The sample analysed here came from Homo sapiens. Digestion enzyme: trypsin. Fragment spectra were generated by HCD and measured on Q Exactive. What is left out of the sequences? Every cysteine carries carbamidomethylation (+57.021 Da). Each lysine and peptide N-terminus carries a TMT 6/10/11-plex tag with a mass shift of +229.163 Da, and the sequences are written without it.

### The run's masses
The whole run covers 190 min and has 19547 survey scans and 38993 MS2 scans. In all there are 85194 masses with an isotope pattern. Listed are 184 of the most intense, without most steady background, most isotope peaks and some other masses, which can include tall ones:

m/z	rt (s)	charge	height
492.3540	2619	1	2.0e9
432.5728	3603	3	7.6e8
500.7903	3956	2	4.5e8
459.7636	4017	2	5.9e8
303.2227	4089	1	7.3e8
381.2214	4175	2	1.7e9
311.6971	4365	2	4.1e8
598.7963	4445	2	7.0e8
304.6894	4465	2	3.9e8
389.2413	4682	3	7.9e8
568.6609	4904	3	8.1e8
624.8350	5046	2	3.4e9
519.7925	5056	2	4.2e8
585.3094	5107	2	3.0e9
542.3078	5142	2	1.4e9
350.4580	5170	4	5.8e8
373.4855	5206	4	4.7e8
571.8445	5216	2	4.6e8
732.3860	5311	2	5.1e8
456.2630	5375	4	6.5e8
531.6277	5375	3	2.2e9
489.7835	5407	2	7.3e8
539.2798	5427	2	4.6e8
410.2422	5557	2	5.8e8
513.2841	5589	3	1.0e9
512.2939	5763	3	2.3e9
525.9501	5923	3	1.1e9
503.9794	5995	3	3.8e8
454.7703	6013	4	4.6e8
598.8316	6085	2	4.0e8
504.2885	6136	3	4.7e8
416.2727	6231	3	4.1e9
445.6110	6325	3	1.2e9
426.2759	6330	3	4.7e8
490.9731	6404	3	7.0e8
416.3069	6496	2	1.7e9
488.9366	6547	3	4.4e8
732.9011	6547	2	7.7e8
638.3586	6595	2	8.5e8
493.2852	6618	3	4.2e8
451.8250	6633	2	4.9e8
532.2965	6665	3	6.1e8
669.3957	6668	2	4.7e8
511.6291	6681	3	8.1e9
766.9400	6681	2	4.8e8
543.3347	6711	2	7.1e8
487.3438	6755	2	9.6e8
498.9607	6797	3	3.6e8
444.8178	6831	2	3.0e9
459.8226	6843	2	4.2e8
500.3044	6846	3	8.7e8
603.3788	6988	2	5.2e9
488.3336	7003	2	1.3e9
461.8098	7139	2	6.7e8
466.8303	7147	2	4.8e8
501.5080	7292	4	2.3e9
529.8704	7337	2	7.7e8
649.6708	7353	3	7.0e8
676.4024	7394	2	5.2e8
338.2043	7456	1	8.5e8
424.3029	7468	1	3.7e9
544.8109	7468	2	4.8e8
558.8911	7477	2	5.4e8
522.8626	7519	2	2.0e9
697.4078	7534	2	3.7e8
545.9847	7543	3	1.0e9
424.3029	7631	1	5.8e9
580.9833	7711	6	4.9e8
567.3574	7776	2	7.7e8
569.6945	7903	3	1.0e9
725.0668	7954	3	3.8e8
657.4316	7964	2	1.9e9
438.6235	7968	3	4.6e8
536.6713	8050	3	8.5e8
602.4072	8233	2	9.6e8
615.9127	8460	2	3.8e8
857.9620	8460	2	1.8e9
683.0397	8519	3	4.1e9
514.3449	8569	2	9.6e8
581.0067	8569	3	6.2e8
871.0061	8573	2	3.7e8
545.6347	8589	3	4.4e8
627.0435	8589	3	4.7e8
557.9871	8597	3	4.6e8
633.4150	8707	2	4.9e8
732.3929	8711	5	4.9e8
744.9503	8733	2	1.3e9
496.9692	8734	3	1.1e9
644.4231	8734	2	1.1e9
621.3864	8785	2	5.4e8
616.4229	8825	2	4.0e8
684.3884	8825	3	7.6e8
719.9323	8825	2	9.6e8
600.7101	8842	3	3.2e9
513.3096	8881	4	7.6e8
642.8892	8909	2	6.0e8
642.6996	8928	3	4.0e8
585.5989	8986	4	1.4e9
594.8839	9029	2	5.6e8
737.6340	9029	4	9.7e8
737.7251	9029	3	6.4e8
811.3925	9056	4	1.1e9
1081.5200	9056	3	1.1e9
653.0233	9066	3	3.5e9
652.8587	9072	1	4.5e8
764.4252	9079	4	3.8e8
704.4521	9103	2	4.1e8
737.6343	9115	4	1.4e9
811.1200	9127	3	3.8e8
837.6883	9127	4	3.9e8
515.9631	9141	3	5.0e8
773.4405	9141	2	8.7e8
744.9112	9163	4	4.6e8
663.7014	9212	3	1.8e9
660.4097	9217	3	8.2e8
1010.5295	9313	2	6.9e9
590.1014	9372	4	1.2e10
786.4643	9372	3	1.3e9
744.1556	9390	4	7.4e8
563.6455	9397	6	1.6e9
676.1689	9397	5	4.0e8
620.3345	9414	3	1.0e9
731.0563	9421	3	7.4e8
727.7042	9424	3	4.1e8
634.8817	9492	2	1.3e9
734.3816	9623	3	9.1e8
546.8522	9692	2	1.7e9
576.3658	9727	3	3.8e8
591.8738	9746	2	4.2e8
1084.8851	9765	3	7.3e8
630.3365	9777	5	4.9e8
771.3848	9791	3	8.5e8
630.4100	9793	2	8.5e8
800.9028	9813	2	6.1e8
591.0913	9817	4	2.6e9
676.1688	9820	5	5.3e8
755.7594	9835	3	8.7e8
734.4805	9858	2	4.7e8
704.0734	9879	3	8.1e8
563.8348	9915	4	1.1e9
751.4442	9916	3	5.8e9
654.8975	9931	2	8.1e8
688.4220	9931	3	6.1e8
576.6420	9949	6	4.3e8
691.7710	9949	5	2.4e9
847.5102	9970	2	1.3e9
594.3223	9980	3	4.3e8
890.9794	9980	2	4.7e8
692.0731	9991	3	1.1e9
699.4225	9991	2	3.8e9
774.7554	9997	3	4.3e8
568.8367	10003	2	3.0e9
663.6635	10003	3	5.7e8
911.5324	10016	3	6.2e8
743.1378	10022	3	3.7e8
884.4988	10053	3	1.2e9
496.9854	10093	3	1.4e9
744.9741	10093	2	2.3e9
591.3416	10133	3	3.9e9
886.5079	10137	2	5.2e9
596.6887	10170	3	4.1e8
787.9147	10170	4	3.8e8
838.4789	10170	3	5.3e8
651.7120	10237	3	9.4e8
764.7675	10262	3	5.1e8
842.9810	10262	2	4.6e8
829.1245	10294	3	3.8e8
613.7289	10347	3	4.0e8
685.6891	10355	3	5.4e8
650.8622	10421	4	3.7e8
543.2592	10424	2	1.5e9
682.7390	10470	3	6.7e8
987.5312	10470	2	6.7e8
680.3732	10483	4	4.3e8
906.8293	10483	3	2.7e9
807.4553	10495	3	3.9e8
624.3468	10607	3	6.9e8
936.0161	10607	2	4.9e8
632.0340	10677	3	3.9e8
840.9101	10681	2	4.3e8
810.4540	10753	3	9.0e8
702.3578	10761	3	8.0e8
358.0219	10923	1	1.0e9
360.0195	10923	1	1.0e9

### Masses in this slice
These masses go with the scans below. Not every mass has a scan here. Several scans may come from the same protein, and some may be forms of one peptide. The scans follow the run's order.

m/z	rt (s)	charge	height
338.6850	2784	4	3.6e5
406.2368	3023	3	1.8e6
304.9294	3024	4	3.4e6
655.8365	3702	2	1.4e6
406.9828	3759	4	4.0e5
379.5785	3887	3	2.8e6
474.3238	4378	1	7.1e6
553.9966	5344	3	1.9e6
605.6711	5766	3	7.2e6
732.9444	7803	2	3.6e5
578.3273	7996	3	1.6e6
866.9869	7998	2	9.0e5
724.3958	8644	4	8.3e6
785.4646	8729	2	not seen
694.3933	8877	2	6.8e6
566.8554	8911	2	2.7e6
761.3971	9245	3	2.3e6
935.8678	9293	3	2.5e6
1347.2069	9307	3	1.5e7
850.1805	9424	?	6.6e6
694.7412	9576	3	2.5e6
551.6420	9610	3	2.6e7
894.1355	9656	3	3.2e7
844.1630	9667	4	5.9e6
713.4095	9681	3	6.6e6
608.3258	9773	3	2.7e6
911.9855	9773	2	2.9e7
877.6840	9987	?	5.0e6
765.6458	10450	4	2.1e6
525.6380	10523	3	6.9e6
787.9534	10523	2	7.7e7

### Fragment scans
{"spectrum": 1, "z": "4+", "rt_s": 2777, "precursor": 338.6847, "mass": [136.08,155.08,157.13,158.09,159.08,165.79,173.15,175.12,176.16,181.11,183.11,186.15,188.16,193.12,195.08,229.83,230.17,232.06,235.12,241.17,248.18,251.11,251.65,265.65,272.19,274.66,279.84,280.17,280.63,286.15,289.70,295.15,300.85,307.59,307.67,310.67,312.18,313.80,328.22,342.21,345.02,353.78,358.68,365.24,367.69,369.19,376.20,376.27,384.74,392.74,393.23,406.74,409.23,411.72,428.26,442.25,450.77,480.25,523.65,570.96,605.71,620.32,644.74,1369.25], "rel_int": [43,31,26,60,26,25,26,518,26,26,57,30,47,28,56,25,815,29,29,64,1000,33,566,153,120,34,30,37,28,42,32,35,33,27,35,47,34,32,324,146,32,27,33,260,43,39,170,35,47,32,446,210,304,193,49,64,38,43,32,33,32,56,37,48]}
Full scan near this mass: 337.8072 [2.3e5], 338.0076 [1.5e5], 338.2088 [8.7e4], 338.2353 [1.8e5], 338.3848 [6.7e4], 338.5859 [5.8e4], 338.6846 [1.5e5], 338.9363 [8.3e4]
ID: YHAGERPHR - 90%
Peak identities: imm. Y (136.08); y1-NH3 (158.09); y1 (175.12); tag ion (230.17); b2++ (265.65); y4-NH3++ (274.66); y2-NH3 (295.15); y2 (312.18); a1 (365.24); y6-NH3++ (367.69); y6++ (376.20); b1 (393.23); y3 (409.23); y7++ (411.72); y8++ (480.25)

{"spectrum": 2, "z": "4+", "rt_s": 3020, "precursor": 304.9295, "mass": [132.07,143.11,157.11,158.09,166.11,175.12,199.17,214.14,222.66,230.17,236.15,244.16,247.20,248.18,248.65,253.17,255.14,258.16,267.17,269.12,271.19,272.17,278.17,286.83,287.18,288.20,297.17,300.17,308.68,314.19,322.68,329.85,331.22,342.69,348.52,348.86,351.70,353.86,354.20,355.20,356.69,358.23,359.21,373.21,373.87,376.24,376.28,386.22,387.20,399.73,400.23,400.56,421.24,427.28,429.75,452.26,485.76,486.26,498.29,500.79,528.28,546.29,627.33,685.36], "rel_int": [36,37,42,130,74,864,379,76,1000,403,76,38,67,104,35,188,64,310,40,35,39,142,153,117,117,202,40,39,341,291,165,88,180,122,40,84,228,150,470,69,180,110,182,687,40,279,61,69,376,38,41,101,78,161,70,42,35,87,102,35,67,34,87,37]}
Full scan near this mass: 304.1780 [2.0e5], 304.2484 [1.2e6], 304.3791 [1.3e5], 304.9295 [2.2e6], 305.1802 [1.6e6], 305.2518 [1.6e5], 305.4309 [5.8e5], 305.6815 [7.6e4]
ID: EREELRR - 95%
Peak identities: y1-H2O (157.11); y1-NH3 (158.09); y2++ (166.11); y1 (175.12); y3-NH3++ (214.14); y3++ (222.66); tag ion (230.17); b2++ (258.16); y4-H2O++ (278.17); y6+++ (286.83); y4++ (287.18); y2-NH3 (314.19); b3++ (322.68); y2 (331.22); y5-H2O++ (342.69); y5++ (351.70); b1 (359.21); b4++ (387.20); y6-NH3++ (421.24); y3-NH3 (427.28); y6++ (429.75); b2-NH3 (498.29); int. REEL (528.28); b3-NH3 (627.33); y5-NH3 (685.36)

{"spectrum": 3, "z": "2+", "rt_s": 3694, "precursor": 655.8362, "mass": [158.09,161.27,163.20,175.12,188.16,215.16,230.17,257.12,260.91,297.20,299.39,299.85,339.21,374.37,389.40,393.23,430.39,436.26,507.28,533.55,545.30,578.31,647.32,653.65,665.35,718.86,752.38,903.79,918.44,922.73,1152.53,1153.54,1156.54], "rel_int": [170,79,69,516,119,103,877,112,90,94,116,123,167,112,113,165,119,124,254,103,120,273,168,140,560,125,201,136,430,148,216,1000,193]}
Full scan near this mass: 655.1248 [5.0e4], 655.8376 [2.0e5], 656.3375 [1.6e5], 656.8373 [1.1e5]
ID: YNASSQQQR - 80%
Peak identities: y1-NH3 (158.09); y1 (175.12); tag ion (230.17); b1 (393.23); b2 (507.28); b3 (578.31); p-NH3++ (647.32); b4 (665.35); b5 (752.38); y8 (918.44)

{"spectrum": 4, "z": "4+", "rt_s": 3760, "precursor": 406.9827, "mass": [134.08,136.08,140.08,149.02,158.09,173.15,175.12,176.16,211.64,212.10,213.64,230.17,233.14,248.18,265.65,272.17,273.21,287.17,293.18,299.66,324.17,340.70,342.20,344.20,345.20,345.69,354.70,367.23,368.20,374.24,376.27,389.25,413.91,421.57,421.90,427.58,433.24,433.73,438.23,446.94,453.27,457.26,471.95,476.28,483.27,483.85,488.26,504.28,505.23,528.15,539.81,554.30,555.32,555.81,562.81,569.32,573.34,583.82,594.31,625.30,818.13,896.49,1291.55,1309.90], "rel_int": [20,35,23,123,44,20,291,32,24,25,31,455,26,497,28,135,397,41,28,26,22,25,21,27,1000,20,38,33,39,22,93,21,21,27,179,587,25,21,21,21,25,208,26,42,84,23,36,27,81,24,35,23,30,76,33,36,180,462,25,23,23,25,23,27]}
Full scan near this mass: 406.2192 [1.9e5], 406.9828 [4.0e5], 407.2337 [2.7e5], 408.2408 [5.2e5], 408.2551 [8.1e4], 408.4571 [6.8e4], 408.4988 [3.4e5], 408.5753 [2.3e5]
ID: DPGGRPSRPSTLR - 99%
Peak identities: y1-NH3 (158.09); y1 (175.12); int. PGG (212.10); tag ion (230.17); y5++ (287.17); b1 (345.20); int. PGGR (368.20); y3 (389.25); y12+++ (427.58); y8++ (457.26); y4 (476.28); y5 (573.34); y11-NH3++ (583.82)

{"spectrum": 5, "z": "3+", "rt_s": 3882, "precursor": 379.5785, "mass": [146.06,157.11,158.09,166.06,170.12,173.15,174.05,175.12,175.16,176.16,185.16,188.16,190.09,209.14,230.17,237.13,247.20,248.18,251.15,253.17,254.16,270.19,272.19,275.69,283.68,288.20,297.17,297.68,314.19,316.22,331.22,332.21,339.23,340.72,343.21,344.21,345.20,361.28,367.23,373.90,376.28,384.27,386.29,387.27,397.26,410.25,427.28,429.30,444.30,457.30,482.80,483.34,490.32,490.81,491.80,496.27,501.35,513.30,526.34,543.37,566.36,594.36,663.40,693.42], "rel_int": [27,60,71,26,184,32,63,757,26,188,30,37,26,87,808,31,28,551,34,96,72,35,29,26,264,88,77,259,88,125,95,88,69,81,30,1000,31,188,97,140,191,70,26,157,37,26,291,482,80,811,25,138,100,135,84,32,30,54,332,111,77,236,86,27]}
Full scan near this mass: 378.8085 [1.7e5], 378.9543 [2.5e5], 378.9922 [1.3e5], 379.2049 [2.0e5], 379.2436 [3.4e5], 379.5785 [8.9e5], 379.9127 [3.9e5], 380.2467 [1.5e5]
ID: NIHVIRR - 99%
Peak identities: y1-H2O (157.11); y1-NH3 (158.09); y1 (175.12); int. HV-CO (209.14); tag ion (230.17); int. HV (237.13); int. IH (251.15); int. IR (270.19); y4++ (272.19); b3++ (297.68); y2-NH3 (314.19); a1 (316.22); y2 (331.22); y5-NH3++ (332.21); y5++ (340.72); b1 (344.21); p-NH3+++ (373.90); y6++ (397.26); y3-NH3 (427.28); a2 (429.30); y3 (444.30); b2 (457.30); y4-NH3 (526.34); y4 (543.37); a3 (566.36); b3 (594.36); y5-NH3 (663.40); b4 (693.42)

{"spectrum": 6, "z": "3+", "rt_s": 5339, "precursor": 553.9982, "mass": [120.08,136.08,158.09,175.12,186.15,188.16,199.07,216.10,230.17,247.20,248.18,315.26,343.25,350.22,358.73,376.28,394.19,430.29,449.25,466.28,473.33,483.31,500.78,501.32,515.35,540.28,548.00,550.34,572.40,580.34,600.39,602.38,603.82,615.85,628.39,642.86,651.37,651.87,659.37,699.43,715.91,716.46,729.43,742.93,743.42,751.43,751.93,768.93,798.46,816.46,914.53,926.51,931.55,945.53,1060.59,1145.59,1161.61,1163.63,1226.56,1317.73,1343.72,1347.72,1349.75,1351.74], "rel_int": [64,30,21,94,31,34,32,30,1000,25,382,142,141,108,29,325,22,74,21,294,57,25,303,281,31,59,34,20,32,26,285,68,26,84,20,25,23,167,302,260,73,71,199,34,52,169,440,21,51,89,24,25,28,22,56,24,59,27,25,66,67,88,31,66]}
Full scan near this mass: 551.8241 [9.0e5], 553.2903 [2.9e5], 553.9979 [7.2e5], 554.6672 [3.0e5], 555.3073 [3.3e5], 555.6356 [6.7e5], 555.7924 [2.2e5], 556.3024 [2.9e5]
ID: ISAVESQPSRK - 99%
Peak identities: int. SQ (216.10); tag ion (230.17); a1 (315.26); b1 (343.25); y4-NH3++ (350.22); y4++ (358.73); y1 (376.28); b2 (430.29); y6++ (466.28); a3 (473.33); b3-H2O (483.31); b3 (501.32); y2-NH3 (515.35); p-H2O+++ (548.00); a4 (572.40); y8++ (580.34); b4 (600.39); y3-NH3 (602.38); y9++ (615.85); b10++ (642.86); y10++ (659.37); y4-NH3 (699.43); y4 (716.46); b5 (729.43); b6-H2O (798.46); b6 (816.46); y6-NH3 (914.53); b7-H2O (926.51); y6 (931.55); y7 (1060.59); y10 (1317.73)

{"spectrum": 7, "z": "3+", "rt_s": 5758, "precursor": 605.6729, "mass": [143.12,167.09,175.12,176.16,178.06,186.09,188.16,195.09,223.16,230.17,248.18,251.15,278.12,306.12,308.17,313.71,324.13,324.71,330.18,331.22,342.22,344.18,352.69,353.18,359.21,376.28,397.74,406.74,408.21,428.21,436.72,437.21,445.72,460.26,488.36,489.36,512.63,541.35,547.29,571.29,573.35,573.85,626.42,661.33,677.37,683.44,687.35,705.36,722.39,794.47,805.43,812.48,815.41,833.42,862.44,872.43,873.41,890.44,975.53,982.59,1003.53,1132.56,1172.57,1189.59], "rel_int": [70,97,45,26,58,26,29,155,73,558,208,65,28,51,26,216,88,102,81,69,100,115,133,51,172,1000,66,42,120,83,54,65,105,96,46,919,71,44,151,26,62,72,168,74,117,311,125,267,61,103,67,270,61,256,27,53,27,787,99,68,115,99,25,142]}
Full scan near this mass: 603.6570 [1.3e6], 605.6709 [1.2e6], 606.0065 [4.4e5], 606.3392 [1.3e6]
ID: ETSGTQGIEGHLK - 99%
Peak identities: int. GH-CO (167.09); int. QG (186.09); int. GH (195.09); int. HL-CO (223.16); tag ion (230.17); int. HL (251.15); int. EGH-H2O (306.12); int. GHL (308.17); y3++ (313.71); int. EGH (324.13); a1 (331.22); y4++ (342.22); b1 (359.21); y1 (376.28); y5-H2O++ (397.74); y5++ (406.74); int. IEGH (437.21); b2 (460.26); y2 (489.36); b3 (547.29); y3 (626.42); a5 (677.37); y4 (683.44); b5-H2O (687.35); b5 (705.36); y5-H2O (794.47); a6 (805.43); y5 (812.48); b6-H2O (815.41); b6 (833.42); a7 (862.44); b7-H2O (872.43); b7-NH3 (873.41); b7 (890.44); a8 (975.53); y7 (982.59); b8 (1003.53); b9 (1132.56); b10-NH3 (1172.57); b10 (1189.59)

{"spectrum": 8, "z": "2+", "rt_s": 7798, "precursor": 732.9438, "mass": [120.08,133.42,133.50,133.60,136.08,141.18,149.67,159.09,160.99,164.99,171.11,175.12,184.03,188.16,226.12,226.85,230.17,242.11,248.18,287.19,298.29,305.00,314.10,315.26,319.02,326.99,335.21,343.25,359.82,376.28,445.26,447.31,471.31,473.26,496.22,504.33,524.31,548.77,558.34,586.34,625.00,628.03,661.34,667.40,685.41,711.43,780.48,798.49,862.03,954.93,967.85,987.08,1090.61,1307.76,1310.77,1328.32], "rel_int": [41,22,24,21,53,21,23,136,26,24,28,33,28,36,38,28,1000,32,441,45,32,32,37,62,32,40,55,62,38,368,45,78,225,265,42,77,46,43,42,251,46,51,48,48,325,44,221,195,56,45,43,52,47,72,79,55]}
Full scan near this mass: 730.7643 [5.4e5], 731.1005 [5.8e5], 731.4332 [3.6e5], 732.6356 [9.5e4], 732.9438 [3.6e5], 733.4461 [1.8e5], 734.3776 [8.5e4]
ID: GGEIVLYQK - 99%
Peak identities: imm. Y (136.08); tag ion (230.17); b1 (287.19); y1 (376.28); a3 (445.26); b3 (473.26); y2 (504.33); a4 (558.34); b4 (586.34); y3 (667.40); b5 (685.41); y4 (780.48); b6 (798.49)

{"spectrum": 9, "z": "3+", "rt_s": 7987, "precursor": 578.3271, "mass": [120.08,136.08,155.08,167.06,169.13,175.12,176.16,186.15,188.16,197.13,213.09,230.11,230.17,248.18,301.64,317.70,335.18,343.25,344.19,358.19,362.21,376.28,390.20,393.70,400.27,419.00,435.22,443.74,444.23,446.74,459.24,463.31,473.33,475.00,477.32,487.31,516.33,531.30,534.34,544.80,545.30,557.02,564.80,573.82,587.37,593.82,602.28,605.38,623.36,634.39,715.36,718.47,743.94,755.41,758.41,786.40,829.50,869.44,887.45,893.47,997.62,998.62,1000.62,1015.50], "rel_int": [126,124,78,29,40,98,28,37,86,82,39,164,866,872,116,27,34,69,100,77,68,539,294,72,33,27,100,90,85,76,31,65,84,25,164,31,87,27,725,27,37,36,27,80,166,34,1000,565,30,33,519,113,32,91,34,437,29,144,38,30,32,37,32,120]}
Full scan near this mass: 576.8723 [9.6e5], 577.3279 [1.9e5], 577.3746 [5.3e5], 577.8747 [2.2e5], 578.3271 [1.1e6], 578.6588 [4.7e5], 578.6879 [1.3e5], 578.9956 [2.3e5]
ID: CPDIATQLAGTK - 99%
Peak identities: int. PD (213.09); int. TQ (230.11); tag ion (230.17); a1 (362.21); y1 (376.28); b1 (390.20); y2 (477.32); y3-H2O (516.33); y3 (534.34); y4-H2O (587.37); b3 (602.28); y4 (605.38); b4 (715.36); y5 (718.47); a5 (758.41); b5 (786.40); y6-NH3 (829.50); b6-H2O (869.44); b6 (887.45); b7 (1015.50)

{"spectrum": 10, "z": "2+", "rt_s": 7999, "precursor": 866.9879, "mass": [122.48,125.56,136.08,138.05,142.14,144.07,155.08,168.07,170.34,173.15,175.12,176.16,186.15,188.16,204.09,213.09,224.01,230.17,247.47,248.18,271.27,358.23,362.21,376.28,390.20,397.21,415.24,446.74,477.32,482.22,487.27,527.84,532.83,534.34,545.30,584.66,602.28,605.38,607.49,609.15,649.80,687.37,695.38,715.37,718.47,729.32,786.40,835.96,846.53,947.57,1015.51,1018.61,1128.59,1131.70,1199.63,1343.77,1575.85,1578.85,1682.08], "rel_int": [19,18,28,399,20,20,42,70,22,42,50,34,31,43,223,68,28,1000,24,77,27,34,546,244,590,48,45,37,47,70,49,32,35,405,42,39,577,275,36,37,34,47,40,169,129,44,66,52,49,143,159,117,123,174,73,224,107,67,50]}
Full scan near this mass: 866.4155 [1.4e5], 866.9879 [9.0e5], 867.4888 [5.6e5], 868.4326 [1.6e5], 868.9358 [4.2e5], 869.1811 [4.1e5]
The same neutral mass as scan 9, in a different charge state and at about the same time. Shared peaks include scan 9's b4, b5, b7, y1, y2, y3, y4 and y5.
ID: CPDIATQLAGTK - 99%
Peak identities: int. PD (213.09); tag ion (230.17); a1 (362.21); y1 (376.28); b1 (390.20); int. PDIA (397.21); y2 (477.32); y3 (534.34); b3 (602.28); y4 (605.38); a4 (687.37); b4 (715.37); y5 (718.47); b5 (786.40); y6 (846.53); y7 (947.57); b7 (1015.51); y8 (1018.61); b8 (1128.59); y9 (1131.70); b9 (1199.63); y11 (1343.77)

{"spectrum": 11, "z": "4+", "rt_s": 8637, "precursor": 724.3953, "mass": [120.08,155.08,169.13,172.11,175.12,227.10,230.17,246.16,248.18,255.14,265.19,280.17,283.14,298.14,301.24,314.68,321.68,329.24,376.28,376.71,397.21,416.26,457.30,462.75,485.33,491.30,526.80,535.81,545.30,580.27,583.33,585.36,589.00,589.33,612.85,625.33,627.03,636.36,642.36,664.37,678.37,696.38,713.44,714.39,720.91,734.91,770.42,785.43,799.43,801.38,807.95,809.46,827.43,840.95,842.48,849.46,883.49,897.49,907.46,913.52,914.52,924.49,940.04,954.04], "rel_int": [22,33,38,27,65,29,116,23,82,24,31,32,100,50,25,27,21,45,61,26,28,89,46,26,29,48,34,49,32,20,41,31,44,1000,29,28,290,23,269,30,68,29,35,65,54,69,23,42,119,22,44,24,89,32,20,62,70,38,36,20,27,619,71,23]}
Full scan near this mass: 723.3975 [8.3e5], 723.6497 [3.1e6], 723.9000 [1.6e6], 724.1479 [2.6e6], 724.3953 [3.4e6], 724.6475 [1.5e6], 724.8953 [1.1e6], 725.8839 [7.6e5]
ID: VQQELSRPGMLEM(ox)LLPGQPEAVAR - 90%
Peak identities: int. PG (155.08); y1 (175.12); int. PE (227.10); tag ion (230.17); y2 (246.16); int. PGQ (283.14); int. PEA (298.14); a1 (301.24); y6++ (321.68); b1 (329.24); y7-H2O++ (376.71); int. PEAV (397.21); y4 (416.26); b2 (457.30); y9++ (462.75); b7++ (535.81); y5 (545.30); int. PGQPEA (580.27); b3 (585.36); b9++ (612.85); y6-NH3 (625.33); y6 (642.36); b10++ (678.37); b4 (714.39); b11++ (734.91); y7 (770.42); b12++ (799.43); y8 (827.43); b6-NH3 (897.49); y9-NH3 (907.46); b6 (914.52); y9 (924.49)

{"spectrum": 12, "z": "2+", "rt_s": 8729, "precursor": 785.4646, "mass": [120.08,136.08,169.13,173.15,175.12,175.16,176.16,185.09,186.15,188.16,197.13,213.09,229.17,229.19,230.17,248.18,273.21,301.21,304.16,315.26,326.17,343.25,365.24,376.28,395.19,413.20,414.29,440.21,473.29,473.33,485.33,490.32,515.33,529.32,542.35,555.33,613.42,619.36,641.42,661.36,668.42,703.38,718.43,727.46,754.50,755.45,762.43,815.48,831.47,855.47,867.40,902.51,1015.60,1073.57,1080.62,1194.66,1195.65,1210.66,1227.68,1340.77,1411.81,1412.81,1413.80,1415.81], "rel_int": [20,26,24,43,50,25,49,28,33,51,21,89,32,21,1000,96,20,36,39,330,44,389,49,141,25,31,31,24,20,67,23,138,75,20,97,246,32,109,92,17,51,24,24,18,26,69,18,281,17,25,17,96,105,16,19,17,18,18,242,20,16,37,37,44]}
ID: LPDLSPVENK - 99%
Peak identities: int. PV-CO (169.13); int. SP (185.09); int. PV (197.13); int. PD (213.09); tag ion (230.17); a1 (315.26); int. PDL (326.17); b1 (343.25); y1 (376.28); int. PDLS (413.20); int. PVEN (440.21); y2-NH3 (473.29); y2 (490.32); b3 (555.33); y3 (619.36); b4 (668.42); y4 (718.43); a5 (727.46); b5 (755.45); y5 (815.48); y6 (902.51); y7 (1015.60); b8 (1080.62); b9 (1194.66); y9-NH3 (1210.66); y9 (1227.68)

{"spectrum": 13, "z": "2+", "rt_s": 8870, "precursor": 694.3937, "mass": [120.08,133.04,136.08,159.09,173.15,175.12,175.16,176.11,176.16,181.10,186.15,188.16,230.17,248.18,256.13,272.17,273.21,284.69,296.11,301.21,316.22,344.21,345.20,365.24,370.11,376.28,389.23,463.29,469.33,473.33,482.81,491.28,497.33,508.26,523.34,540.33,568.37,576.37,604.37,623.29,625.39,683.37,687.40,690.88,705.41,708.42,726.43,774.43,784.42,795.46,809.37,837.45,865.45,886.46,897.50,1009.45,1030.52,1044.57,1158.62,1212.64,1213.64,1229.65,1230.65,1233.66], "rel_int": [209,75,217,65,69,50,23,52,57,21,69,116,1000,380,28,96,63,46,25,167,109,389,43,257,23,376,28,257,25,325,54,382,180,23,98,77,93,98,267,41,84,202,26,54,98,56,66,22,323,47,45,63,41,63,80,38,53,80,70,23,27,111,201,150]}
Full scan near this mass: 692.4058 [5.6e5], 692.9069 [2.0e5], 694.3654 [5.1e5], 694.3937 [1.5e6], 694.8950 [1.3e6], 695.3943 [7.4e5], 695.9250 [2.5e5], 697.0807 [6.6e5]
ID: NFITCFK - 99%
Peak identities: imm. F (120.08); imm. C(cam) (133.04); tag ion (230.17); a1 (316.22); b1 (344.21); y1 (376.28); a2 (463.29); b2 (491.28); y2 (523.34); a3 (576.37); b3 (604.37); y3 (683.37); b4-H2O (687.40); b4 (705.41); y4 (784.42); a5 (837.45); b5 (865.45); y5 (897.50); y6 (1044.57)

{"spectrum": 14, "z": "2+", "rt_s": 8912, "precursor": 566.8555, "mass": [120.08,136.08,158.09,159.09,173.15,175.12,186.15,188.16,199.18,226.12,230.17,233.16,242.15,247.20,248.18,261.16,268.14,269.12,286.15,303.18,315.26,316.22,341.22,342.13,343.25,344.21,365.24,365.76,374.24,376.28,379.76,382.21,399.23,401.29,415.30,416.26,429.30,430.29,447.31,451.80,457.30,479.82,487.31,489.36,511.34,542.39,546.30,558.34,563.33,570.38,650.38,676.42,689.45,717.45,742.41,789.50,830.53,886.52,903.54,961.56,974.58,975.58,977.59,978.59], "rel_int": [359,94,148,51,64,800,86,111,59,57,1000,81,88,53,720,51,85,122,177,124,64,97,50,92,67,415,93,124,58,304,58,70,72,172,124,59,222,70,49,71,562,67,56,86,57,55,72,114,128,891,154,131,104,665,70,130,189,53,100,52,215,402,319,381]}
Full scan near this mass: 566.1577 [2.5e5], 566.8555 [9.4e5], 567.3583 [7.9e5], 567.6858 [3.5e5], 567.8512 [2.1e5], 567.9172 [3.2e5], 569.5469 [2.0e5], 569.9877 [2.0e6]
ID: NLLFLQR - 99%
Peak identities: imm. F (120.08); y1-NH3 (158.09); y1 (175.12); tag ion (230.17); int. LF-CO (233.16); int. LQ (242.15); int. LF (261.16); y2-NH3 (286.15); y2 (303.18); a1 (316.22); b1 (344.21); int. LLF (374.24); y3-NH3 (399.23); y3 (416.26); a2 (429.30); b2 (457.30); a3 (542.39); y4-NH3 (546.30); p-NH3++ (558.34); y4 (563.33); b3 (570.38); y5 (676.42); a4 (689.45); b4 (717.45); y6 (789.50); b5 (830.53)

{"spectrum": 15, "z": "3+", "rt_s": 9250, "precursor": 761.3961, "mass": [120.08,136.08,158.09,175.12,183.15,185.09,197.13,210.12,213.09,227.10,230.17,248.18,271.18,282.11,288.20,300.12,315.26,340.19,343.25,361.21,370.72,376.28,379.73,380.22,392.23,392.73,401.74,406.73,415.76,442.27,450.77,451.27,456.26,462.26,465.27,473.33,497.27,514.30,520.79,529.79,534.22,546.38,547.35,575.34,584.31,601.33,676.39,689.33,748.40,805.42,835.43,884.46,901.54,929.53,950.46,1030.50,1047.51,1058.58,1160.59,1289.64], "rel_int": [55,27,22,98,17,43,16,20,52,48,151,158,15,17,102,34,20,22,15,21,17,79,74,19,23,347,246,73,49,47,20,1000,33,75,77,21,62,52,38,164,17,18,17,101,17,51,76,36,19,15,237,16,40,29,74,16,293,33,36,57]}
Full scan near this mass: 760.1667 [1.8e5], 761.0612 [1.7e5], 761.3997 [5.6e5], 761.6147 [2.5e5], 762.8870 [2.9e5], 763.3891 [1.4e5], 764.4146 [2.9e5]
ID: MTLTM(ox)AVELPDSFSPELR - 90%
Peak identities: imm. F (120.08); y1-NH3 (158.09); y1 (175.12); tag ion (230.17); y2-NH3 (271.18); int. PDS-H2O (282.11); y2 (288.20); int. PDS (300.12); int. ELP (340.19); b1 (361.21); b2 (462.26); y4-NH3 (497.27); y4 (514.30); int. PDSFS (534.22); a3 (547.35); b3 (575.34); y5-NH3 (584.31); y5 (601.33); b4 (676.39); y6 (748.40); b5-H2O (805.42); y7 (835.43); b7-CH4SO (929.53); y8 (950.46); y9 (1047.51); b8-CH4SO (1058.58); y10 (1160.59); y11 (1289.64)

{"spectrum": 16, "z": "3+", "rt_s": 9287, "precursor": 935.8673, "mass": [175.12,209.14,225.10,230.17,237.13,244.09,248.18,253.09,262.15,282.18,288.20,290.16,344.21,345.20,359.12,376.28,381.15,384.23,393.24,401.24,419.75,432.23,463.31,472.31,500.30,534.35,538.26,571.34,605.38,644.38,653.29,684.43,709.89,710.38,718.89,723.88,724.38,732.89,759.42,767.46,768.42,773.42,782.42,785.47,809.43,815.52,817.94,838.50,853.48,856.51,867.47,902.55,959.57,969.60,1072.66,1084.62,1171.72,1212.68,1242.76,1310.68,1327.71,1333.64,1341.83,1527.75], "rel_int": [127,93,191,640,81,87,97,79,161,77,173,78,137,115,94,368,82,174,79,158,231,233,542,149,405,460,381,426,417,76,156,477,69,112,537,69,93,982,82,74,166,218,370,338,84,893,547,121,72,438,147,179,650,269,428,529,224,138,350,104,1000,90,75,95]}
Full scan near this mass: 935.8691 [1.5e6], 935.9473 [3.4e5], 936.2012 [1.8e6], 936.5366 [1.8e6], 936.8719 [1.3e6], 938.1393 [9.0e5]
ID: NGVALTALDQDHVAVLGSPLAASK - 99%
Peak identities: int. HV-CO (209.14); int. DH-CO (225.10); tag ion (230.17); int. HV (237.13); int. DQ (244.09); int. DH (253.09); int. PLA (282.18); b1 (344.21); int. DQD (359.12); y1 (376.28); int. QDH (381.15); b2 (401.24); y2 (463.31); a3 (472.31); b3 (500.30); y3 (534.35); b4 (571.34); y4 (605.38); b5 (684.43); b12-H2O++ (723.88); b12-NH3++ (724.38); b12++ (732.89); b6-H2O (767.46); b13-H2O++ (773.42); b13++ (782.42); b6 (785.47); b14-NH3++ (809.43); y6 (815.52); b14++ (817.94); b7-H2O (838.50); b7 (856.51); b15++ (867.47); y7 (902.55); y8 (959.57); b8 (969.60); y9 (1072.66); b9 (1084.62); y10 (1171.72); b10 (1212.68); y11 (1242.76); b11-NH3 (1310.68); b11 (1327.71); y12 (1341.83)

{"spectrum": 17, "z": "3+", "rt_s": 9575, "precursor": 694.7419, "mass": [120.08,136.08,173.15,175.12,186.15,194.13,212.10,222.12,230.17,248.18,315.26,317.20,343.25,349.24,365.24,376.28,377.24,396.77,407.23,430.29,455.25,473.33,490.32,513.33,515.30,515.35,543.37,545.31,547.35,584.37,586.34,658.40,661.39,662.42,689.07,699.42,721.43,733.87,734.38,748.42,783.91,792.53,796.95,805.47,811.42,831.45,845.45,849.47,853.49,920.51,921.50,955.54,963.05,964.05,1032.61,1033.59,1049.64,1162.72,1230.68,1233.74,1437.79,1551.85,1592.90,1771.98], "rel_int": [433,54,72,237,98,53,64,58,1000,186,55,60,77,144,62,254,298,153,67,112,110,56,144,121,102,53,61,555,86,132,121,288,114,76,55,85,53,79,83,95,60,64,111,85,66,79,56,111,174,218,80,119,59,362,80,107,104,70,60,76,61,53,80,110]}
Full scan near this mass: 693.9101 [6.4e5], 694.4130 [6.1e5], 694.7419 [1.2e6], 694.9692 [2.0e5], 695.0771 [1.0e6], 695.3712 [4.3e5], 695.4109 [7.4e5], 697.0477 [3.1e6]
ID: FIGNSTAIQELFKR - 99%
Peak identities: imm. F (120.08); y1 (175.12); tag ion (230.17); a1 (349.24); b1 (377.24); y4++ (396.77); b2 (490.32); y2-NH3 (515.35); b3 (547.35); b4 (661.39); y3-NH3 (662.42); p-NH3+++ (689.07); b5 (748.42); y4 (792.53); y12++ (796.95); b6-H2O (831.45); b6 (849.47); y13++ (853.49); b7 (920.51); y6-NH3 (1032.61); b8 (1033.59); y6 (1049.64); y7 (1162.72); y12 (1592.90)

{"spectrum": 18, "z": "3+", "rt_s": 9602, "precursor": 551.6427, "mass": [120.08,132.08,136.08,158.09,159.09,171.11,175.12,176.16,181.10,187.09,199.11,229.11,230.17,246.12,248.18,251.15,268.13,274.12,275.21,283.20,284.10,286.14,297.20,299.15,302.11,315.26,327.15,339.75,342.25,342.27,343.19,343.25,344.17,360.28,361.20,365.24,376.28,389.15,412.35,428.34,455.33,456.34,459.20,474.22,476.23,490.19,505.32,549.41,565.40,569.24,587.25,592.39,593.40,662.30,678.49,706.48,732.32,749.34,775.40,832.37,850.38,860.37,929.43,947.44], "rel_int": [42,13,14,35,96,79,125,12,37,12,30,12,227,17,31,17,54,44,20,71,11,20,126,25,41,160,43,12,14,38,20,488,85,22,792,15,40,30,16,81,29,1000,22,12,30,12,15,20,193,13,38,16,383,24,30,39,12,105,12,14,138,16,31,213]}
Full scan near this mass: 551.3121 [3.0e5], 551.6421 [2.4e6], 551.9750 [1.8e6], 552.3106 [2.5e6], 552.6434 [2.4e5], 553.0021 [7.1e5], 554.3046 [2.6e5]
ID: ILHLPTSWDWR - 99%
Peak identities: y1-NH3 (158.09); imm. W (159.09); int. PT-CO (171.11); y1 (175.12); int. PT-H2O (181.10); int. PT (199.11); tag ion (230.17); int. SW-CO (246.12); int. LH (251.15); int. PTS-H2O (268.13); int. SW (274.12); int. PTS (286.14); b3++ (297.20); int. WD (302.11); a1 (315.26); y2-H2O (343.19); b1 (343.25); y2-NH3 (344.17); y2 (361.20); int. SWD (389.15); a2 (428.34); b2 (456.34); y3-NH3 (459.20); y7++ (474.22); y3 (476.23); int. TSWD (490.19); a3 (565.40); int. PTSWD (587.25); b3 (593.40); y4 (662.30); a4 (678.49); b4 (706.48); y5-NH3 (732.32); y5 (749.34); y6-H2O (832.37); y6 (850.38); y7-H2O (929.43); y7 (947.44)

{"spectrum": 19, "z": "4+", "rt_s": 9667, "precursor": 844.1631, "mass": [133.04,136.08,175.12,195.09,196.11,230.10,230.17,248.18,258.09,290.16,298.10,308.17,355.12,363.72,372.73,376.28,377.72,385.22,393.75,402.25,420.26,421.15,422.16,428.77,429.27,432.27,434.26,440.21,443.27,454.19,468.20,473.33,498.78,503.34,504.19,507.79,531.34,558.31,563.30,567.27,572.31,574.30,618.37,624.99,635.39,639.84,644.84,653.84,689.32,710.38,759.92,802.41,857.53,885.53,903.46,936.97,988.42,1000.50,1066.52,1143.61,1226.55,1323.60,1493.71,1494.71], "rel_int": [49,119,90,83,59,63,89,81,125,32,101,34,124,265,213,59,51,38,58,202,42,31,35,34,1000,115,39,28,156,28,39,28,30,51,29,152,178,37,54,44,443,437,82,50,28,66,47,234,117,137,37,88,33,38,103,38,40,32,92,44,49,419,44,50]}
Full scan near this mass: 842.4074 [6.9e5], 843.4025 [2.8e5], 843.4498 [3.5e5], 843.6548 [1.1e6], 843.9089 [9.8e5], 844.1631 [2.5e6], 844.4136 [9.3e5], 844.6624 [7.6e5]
ID: TTVSM(ox)ALEEYLVCHGIPCYTLDGDNIR with an M+1 precursor - 90%
Peak identities: imm. C(cam) (133.04); imm. Y (136.08); y1 (175.12); tag ion (230.17); int. HGI (308.17); int. CHG (355.12); y3-NH3 (385.22); y3 (402.25); int. PCY (421.15); int. EEY (422.16); b2 (432.27); int. VCHG (454.19); int. CHGI (468.20); a3 (503.34); b3 (531.34); y5 (574.30); b4 (618.37); y6 (689.32); y7 (802.41); b7-CH4SO (885.53); y8 (903.46); y9 (1066.52); b9-CH4SO (1143.61); y10 (1226.55); y11 (1323.60); y13 (1493.71); y13 iso1 (1494.71)

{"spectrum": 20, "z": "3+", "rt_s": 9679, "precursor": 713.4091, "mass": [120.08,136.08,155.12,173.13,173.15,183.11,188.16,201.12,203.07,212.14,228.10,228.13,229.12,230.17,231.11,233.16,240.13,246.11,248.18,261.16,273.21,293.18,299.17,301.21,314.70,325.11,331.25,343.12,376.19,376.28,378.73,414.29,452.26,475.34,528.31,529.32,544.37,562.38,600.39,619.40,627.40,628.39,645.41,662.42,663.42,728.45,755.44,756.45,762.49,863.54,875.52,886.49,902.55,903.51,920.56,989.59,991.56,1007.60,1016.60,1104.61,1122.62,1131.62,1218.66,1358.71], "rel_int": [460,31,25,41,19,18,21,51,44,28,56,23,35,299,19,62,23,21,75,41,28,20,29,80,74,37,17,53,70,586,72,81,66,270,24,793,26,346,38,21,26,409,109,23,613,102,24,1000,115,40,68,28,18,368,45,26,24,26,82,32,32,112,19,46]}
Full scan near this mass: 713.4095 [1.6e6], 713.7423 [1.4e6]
ID: ALDVQFLDSGTVTSVK - 99%
Peak identities: imm. F (120.08); int. TV-CO (173.13); int. TV-H2O (183.11); int. TV (201.12); int. DS (203.07); int. SGT-H2O (228.10); int. VQ (228.13); int. LD (229.12); tag ion (230.17); int. FL-CO (233.16); int. SGT (246.11); int. FL (261.16); a1 (273.21); b1 (301.21); int. FLD (376.19); y1 (376.28); b2 (414.29); y2 (475.34); b3 (529.32); y3-H2O (544.37); y3 (562.38); a4 (600.39); b4 (628.39); y4-H2O (645.41); y4 (663.42); a5 (728.45); b5 (756.45); y5 (762.49); y6 (863.54); a6 (875.52); b6-NH3 (886.49); y7-H2O (902.55); b6 (903.51); y7 (920.56); y8-H2O (989.59); y8 (1007.60); b7 (1016.60); y9-H2O (1104.61); y9 (1122.62); b8 (1131.62); b9 (1218.66); b11-H2O (1358.71)

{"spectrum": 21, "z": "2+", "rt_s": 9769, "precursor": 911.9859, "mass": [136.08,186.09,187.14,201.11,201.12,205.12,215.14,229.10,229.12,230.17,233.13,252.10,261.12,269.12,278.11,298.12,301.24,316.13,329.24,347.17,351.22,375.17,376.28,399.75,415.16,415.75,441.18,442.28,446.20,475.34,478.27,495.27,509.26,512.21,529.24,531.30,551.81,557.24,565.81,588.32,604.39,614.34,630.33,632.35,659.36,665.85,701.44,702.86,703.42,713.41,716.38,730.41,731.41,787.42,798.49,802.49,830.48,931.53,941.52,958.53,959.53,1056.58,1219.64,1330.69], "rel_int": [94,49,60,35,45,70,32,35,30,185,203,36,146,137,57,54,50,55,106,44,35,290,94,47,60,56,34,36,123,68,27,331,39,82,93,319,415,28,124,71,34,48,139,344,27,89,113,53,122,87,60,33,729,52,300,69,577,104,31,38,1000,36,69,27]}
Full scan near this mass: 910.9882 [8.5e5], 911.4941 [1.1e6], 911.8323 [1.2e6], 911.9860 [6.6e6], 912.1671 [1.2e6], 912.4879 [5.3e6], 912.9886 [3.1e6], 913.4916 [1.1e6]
ID: VSDTVVEPYNATLSV - 99%
Peak identities: imm. Y (136.08); int. NA (186.09); int. TL-CO (187.14); int. TV (201.12); y2 (205.12); int. TL (215.14); int. VE (229.12); tag ion (230.17); int. PY-CO (233.13); int. PY (261.12); int. YN (278.11); a1 (301.24); b1 (329.24); int. PYN (375.17); int. PYNA (446.20); b3 (531.30); b4-H2O (614.34); b4 (632.35); a5 (703.42); b5-H2O (713.41); b5 (731.41); a6 (802.49); b6 (830.48); a7 (931.53); b7-H2O (941.52); b7 (959.53); b8 (1056.58); b9 (1219.64)

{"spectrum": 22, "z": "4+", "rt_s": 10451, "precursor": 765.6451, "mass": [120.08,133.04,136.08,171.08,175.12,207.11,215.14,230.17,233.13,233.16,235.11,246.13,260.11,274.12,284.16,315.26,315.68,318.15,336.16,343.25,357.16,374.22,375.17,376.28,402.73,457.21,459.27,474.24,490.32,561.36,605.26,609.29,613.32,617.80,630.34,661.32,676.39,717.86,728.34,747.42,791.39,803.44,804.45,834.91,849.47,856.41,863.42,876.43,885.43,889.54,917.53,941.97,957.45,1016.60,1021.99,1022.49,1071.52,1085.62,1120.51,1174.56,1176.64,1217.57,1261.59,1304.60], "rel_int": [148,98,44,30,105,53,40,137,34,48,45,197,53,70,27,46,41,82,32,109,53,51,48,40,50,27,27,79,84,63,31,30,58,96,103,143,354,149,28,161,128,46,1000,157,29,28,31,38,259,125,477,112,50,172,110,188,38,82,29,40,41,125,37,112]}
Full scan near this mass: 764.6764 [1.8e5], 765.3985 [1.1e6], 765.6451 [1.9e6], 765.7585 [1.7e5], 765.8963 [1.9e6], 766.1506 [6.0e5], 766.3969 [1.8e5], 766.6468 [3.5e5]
ID: LFADAGLVCITSFISPYTQDRNNAR with an M+1 precursor - 99%
Peak identities: imm. F (120.08); imm. C(cam) (133.04); imm. Y (136.08); y1 (175.12); int. SF-CO (207.11); int. IT (215.14); tag ion (230.17); int. SF (235.11); int. CI-CO (246.13); int. VC (260.11); int. CI (274.12); a1 (315.26); y5++ (315.68); int. TSF-H2O (318.15); int. TSF (336.16); b1 (343.25); int. CIT-H2O (357.16); int. CIT (375.17); y4-NH3 (457.21); y4 (474.24); b2 (490.32); b3 (561.36); int. PYTQD (605.26); y10-NH3++ (609.29); y5-NH3 (613.32); y10++ (617.80); y5 (630.34); y11++ (661.32); b4 (676.39); y12++ (717.86); y6-NH3 (728.34); b5 (747.42); y13++ (791.39); b6 (804.45); y14++ (834.91); y7-NH3 (856.41); y15-H2O++ (876.43); y15++ (885.43); a7 (889.54); b7 (917.53); y16++ (941.97); y8-NH3 (957.45); b8 (1016.60); y17++ (1021.99); y17++ iso1 (1022.49); y18++ (1071.52); y9-NH3 (1120.51); b9 (1176.64); y10-NH3 (1217.57); y11-NH3 (1304.60)

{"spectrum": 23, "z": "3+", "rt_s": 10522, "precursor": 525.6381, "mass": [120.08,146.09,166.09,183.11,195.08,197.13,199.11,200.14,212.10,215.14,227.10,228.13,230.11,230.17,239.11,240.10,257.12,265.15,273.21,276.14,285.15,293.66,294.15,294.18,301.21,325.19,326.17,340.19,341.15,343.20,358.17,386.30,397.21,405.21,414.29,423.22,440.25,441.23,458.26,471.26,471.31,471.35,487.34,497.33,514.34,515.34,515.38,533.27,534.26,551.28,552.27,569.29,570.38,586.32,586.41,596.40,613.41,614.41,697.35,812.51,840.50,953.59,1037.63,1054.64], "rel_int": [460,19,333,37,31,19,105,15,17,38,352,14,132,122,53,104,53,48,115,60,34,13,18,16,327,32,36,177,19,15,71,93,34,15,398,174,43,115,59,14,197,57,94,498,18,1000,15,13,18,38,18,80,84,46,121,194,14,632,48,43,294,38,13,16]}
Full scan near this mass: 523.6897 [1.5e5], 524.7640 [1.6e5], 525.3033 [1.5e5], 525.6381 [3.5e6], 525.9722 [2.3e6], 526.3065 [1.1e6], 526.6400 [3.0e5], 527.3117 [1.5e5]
ID: ALTVPELTQQVF - 99%
Peak identities: imm. F (120.08); y1 (166.09); int. VP (197.13); int. PE-CO (199.11); int. QV-CO (200.14); int. TQ-H2O (212.10); int. LT (215.14); int. PE (227.10); int. QV (228.13); int. TQ (230.11); tag ion (230.17); int. QQ (257.12); y2 (265.15); a1 (273.21); b1 (301.21); int. LTQ-H2O (325.19); int. VPE (326.17); int. PEL (340.19); int. LTQ (343.20); int. TQQ (358.17); a2 (386.30); b2 (414.29); int. PELT (441.23); int. LTQQ (471.26); a3 (487.34); b3-H2O (497.33); b3 (515.34); int. PELTQ (569.29); a4 (586.41); b4-H2O (596.40); b4 (614.41); int. PELTQQ (697.35); a6 (812.51); b6 (840.50); b7 (953.59); b8 (1054.64)

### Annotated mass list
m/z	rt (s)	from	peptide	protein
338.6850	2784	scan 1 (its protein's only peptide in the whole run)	YHAGERPHR	ZNF316 (rests on one peptide)
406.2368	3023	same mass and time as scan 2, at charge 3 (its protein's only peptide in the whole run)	EREELRR	SAFB (or a close relative) (rests on one peptide)
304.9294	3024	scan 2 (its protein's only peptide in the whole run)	EREELRR	SAFB (or a close relative) (rests on one peptide)
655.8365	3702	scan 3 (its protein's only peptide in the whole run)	YNASSQQQR (uncertain)	ARHGAP12, if the peptide is right (rests on one peptide)
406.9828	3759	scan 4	DPGGRPSRPSTLR	PRRC2C
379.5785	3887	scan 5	NIHVIRR	GSS
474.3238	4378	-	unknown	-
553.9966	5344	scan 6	ISAVESQPSRK	PRRC2C
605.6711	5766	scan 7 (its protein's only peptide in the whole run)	ETSGTQGIEGHLK	NDUFV3 (rests on one peptide)
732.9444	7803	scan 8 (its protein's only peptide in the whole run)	GGEIVLYQK	CRYBG3 (rests on one peptide)
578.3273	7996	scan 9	CPDIATQLAGTK	GSS
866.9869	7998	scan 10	CPDIATQLAGTK	GSS
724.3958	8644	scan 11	VQQELSRPGMLEM(ox)LLPGQPEAVAR	GSS
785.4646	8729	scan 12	LPDLSPVENK	PRRC2C
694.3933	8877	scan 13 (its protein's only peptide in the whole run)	NFITCFK	C8orf82 (rests on one peptide)
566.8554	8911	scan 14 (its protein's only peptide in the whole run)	NLLFLQR	CCDC92 (rests on one peptide)
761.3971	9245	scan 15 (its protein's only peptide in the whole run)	MTLTM(ox)AVELPDSFSPELR	GRK2 (rests on one peptide)
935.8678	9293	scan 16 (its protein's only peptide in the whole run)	NGVALTALDQDHVAVLGSPLAASK	NOL11 (rests on one peptide)
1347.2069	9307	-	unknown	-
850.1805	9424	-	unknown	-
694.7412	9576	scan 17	FIGNSTAIQELFKR	TUBB (or a close relative)
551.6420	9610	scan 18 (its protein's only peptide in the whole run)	ILHLPTSWDWR	CTSC (rests on one peptide)
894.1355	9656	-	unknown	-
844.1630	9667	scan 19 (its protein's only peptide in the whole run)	TTVSM(ox)ALEEYLVCHGIPCYTLDGDNIR with an M+1 precursor	PAPSS1 (rests on one peptide)
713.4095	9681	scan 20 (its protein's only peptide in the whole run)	ALDVQFLDSGTVTSVK	TDRD7 (rests on one peptide)
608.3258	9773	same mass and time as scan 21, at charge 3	VSDTVVEPYNATLSV	TUBB (or a close relative)
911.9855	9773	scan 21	VSDTVVEPYNATLSV	TUBB (or a close relative)
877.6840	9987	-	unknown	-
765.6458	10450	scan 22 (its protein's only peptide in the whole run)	LFADAGLVCITSFISPYTQDRNNAR with an M+1 precursor	PAPSS1 (rests on one peptide)
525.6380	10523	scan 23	ALTVPELTQQVF	TUBB
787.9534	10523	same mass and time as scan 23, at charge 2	ALTVPELTQQVF	TUBB

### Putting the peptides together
- Scans 4, 6 and 12: 3 peptides of Protein PRRC2C (PRRC2C, Q9Y520). These scans cover residues 912-922, 1354-1366 and 2101-2110 of its 2896 residues.
- Scans 5, 9, 10 and 11: 3 peptides of Glutathione synthetase (GSS, P48637). These scans cover residues 231-237, 294-305 and 307-330 of its 474 residues.
- Scans 17, 21 and 23: 3 peptides of Tubulin beta chain (TUBB, P07437). These scans cover residues 175-189, 283-294 and 367-380 of its 444 residues. 2 of the peptides could also come from a close relative.
- Scans 19 and 22: 2 peptides of Bifunctional 3'-phosphoadenosine 5'-phosphosulfate synthase 1 (PAPSS1, O43252). These scans cover residues 66-92 and 119-143 of its 624 residues.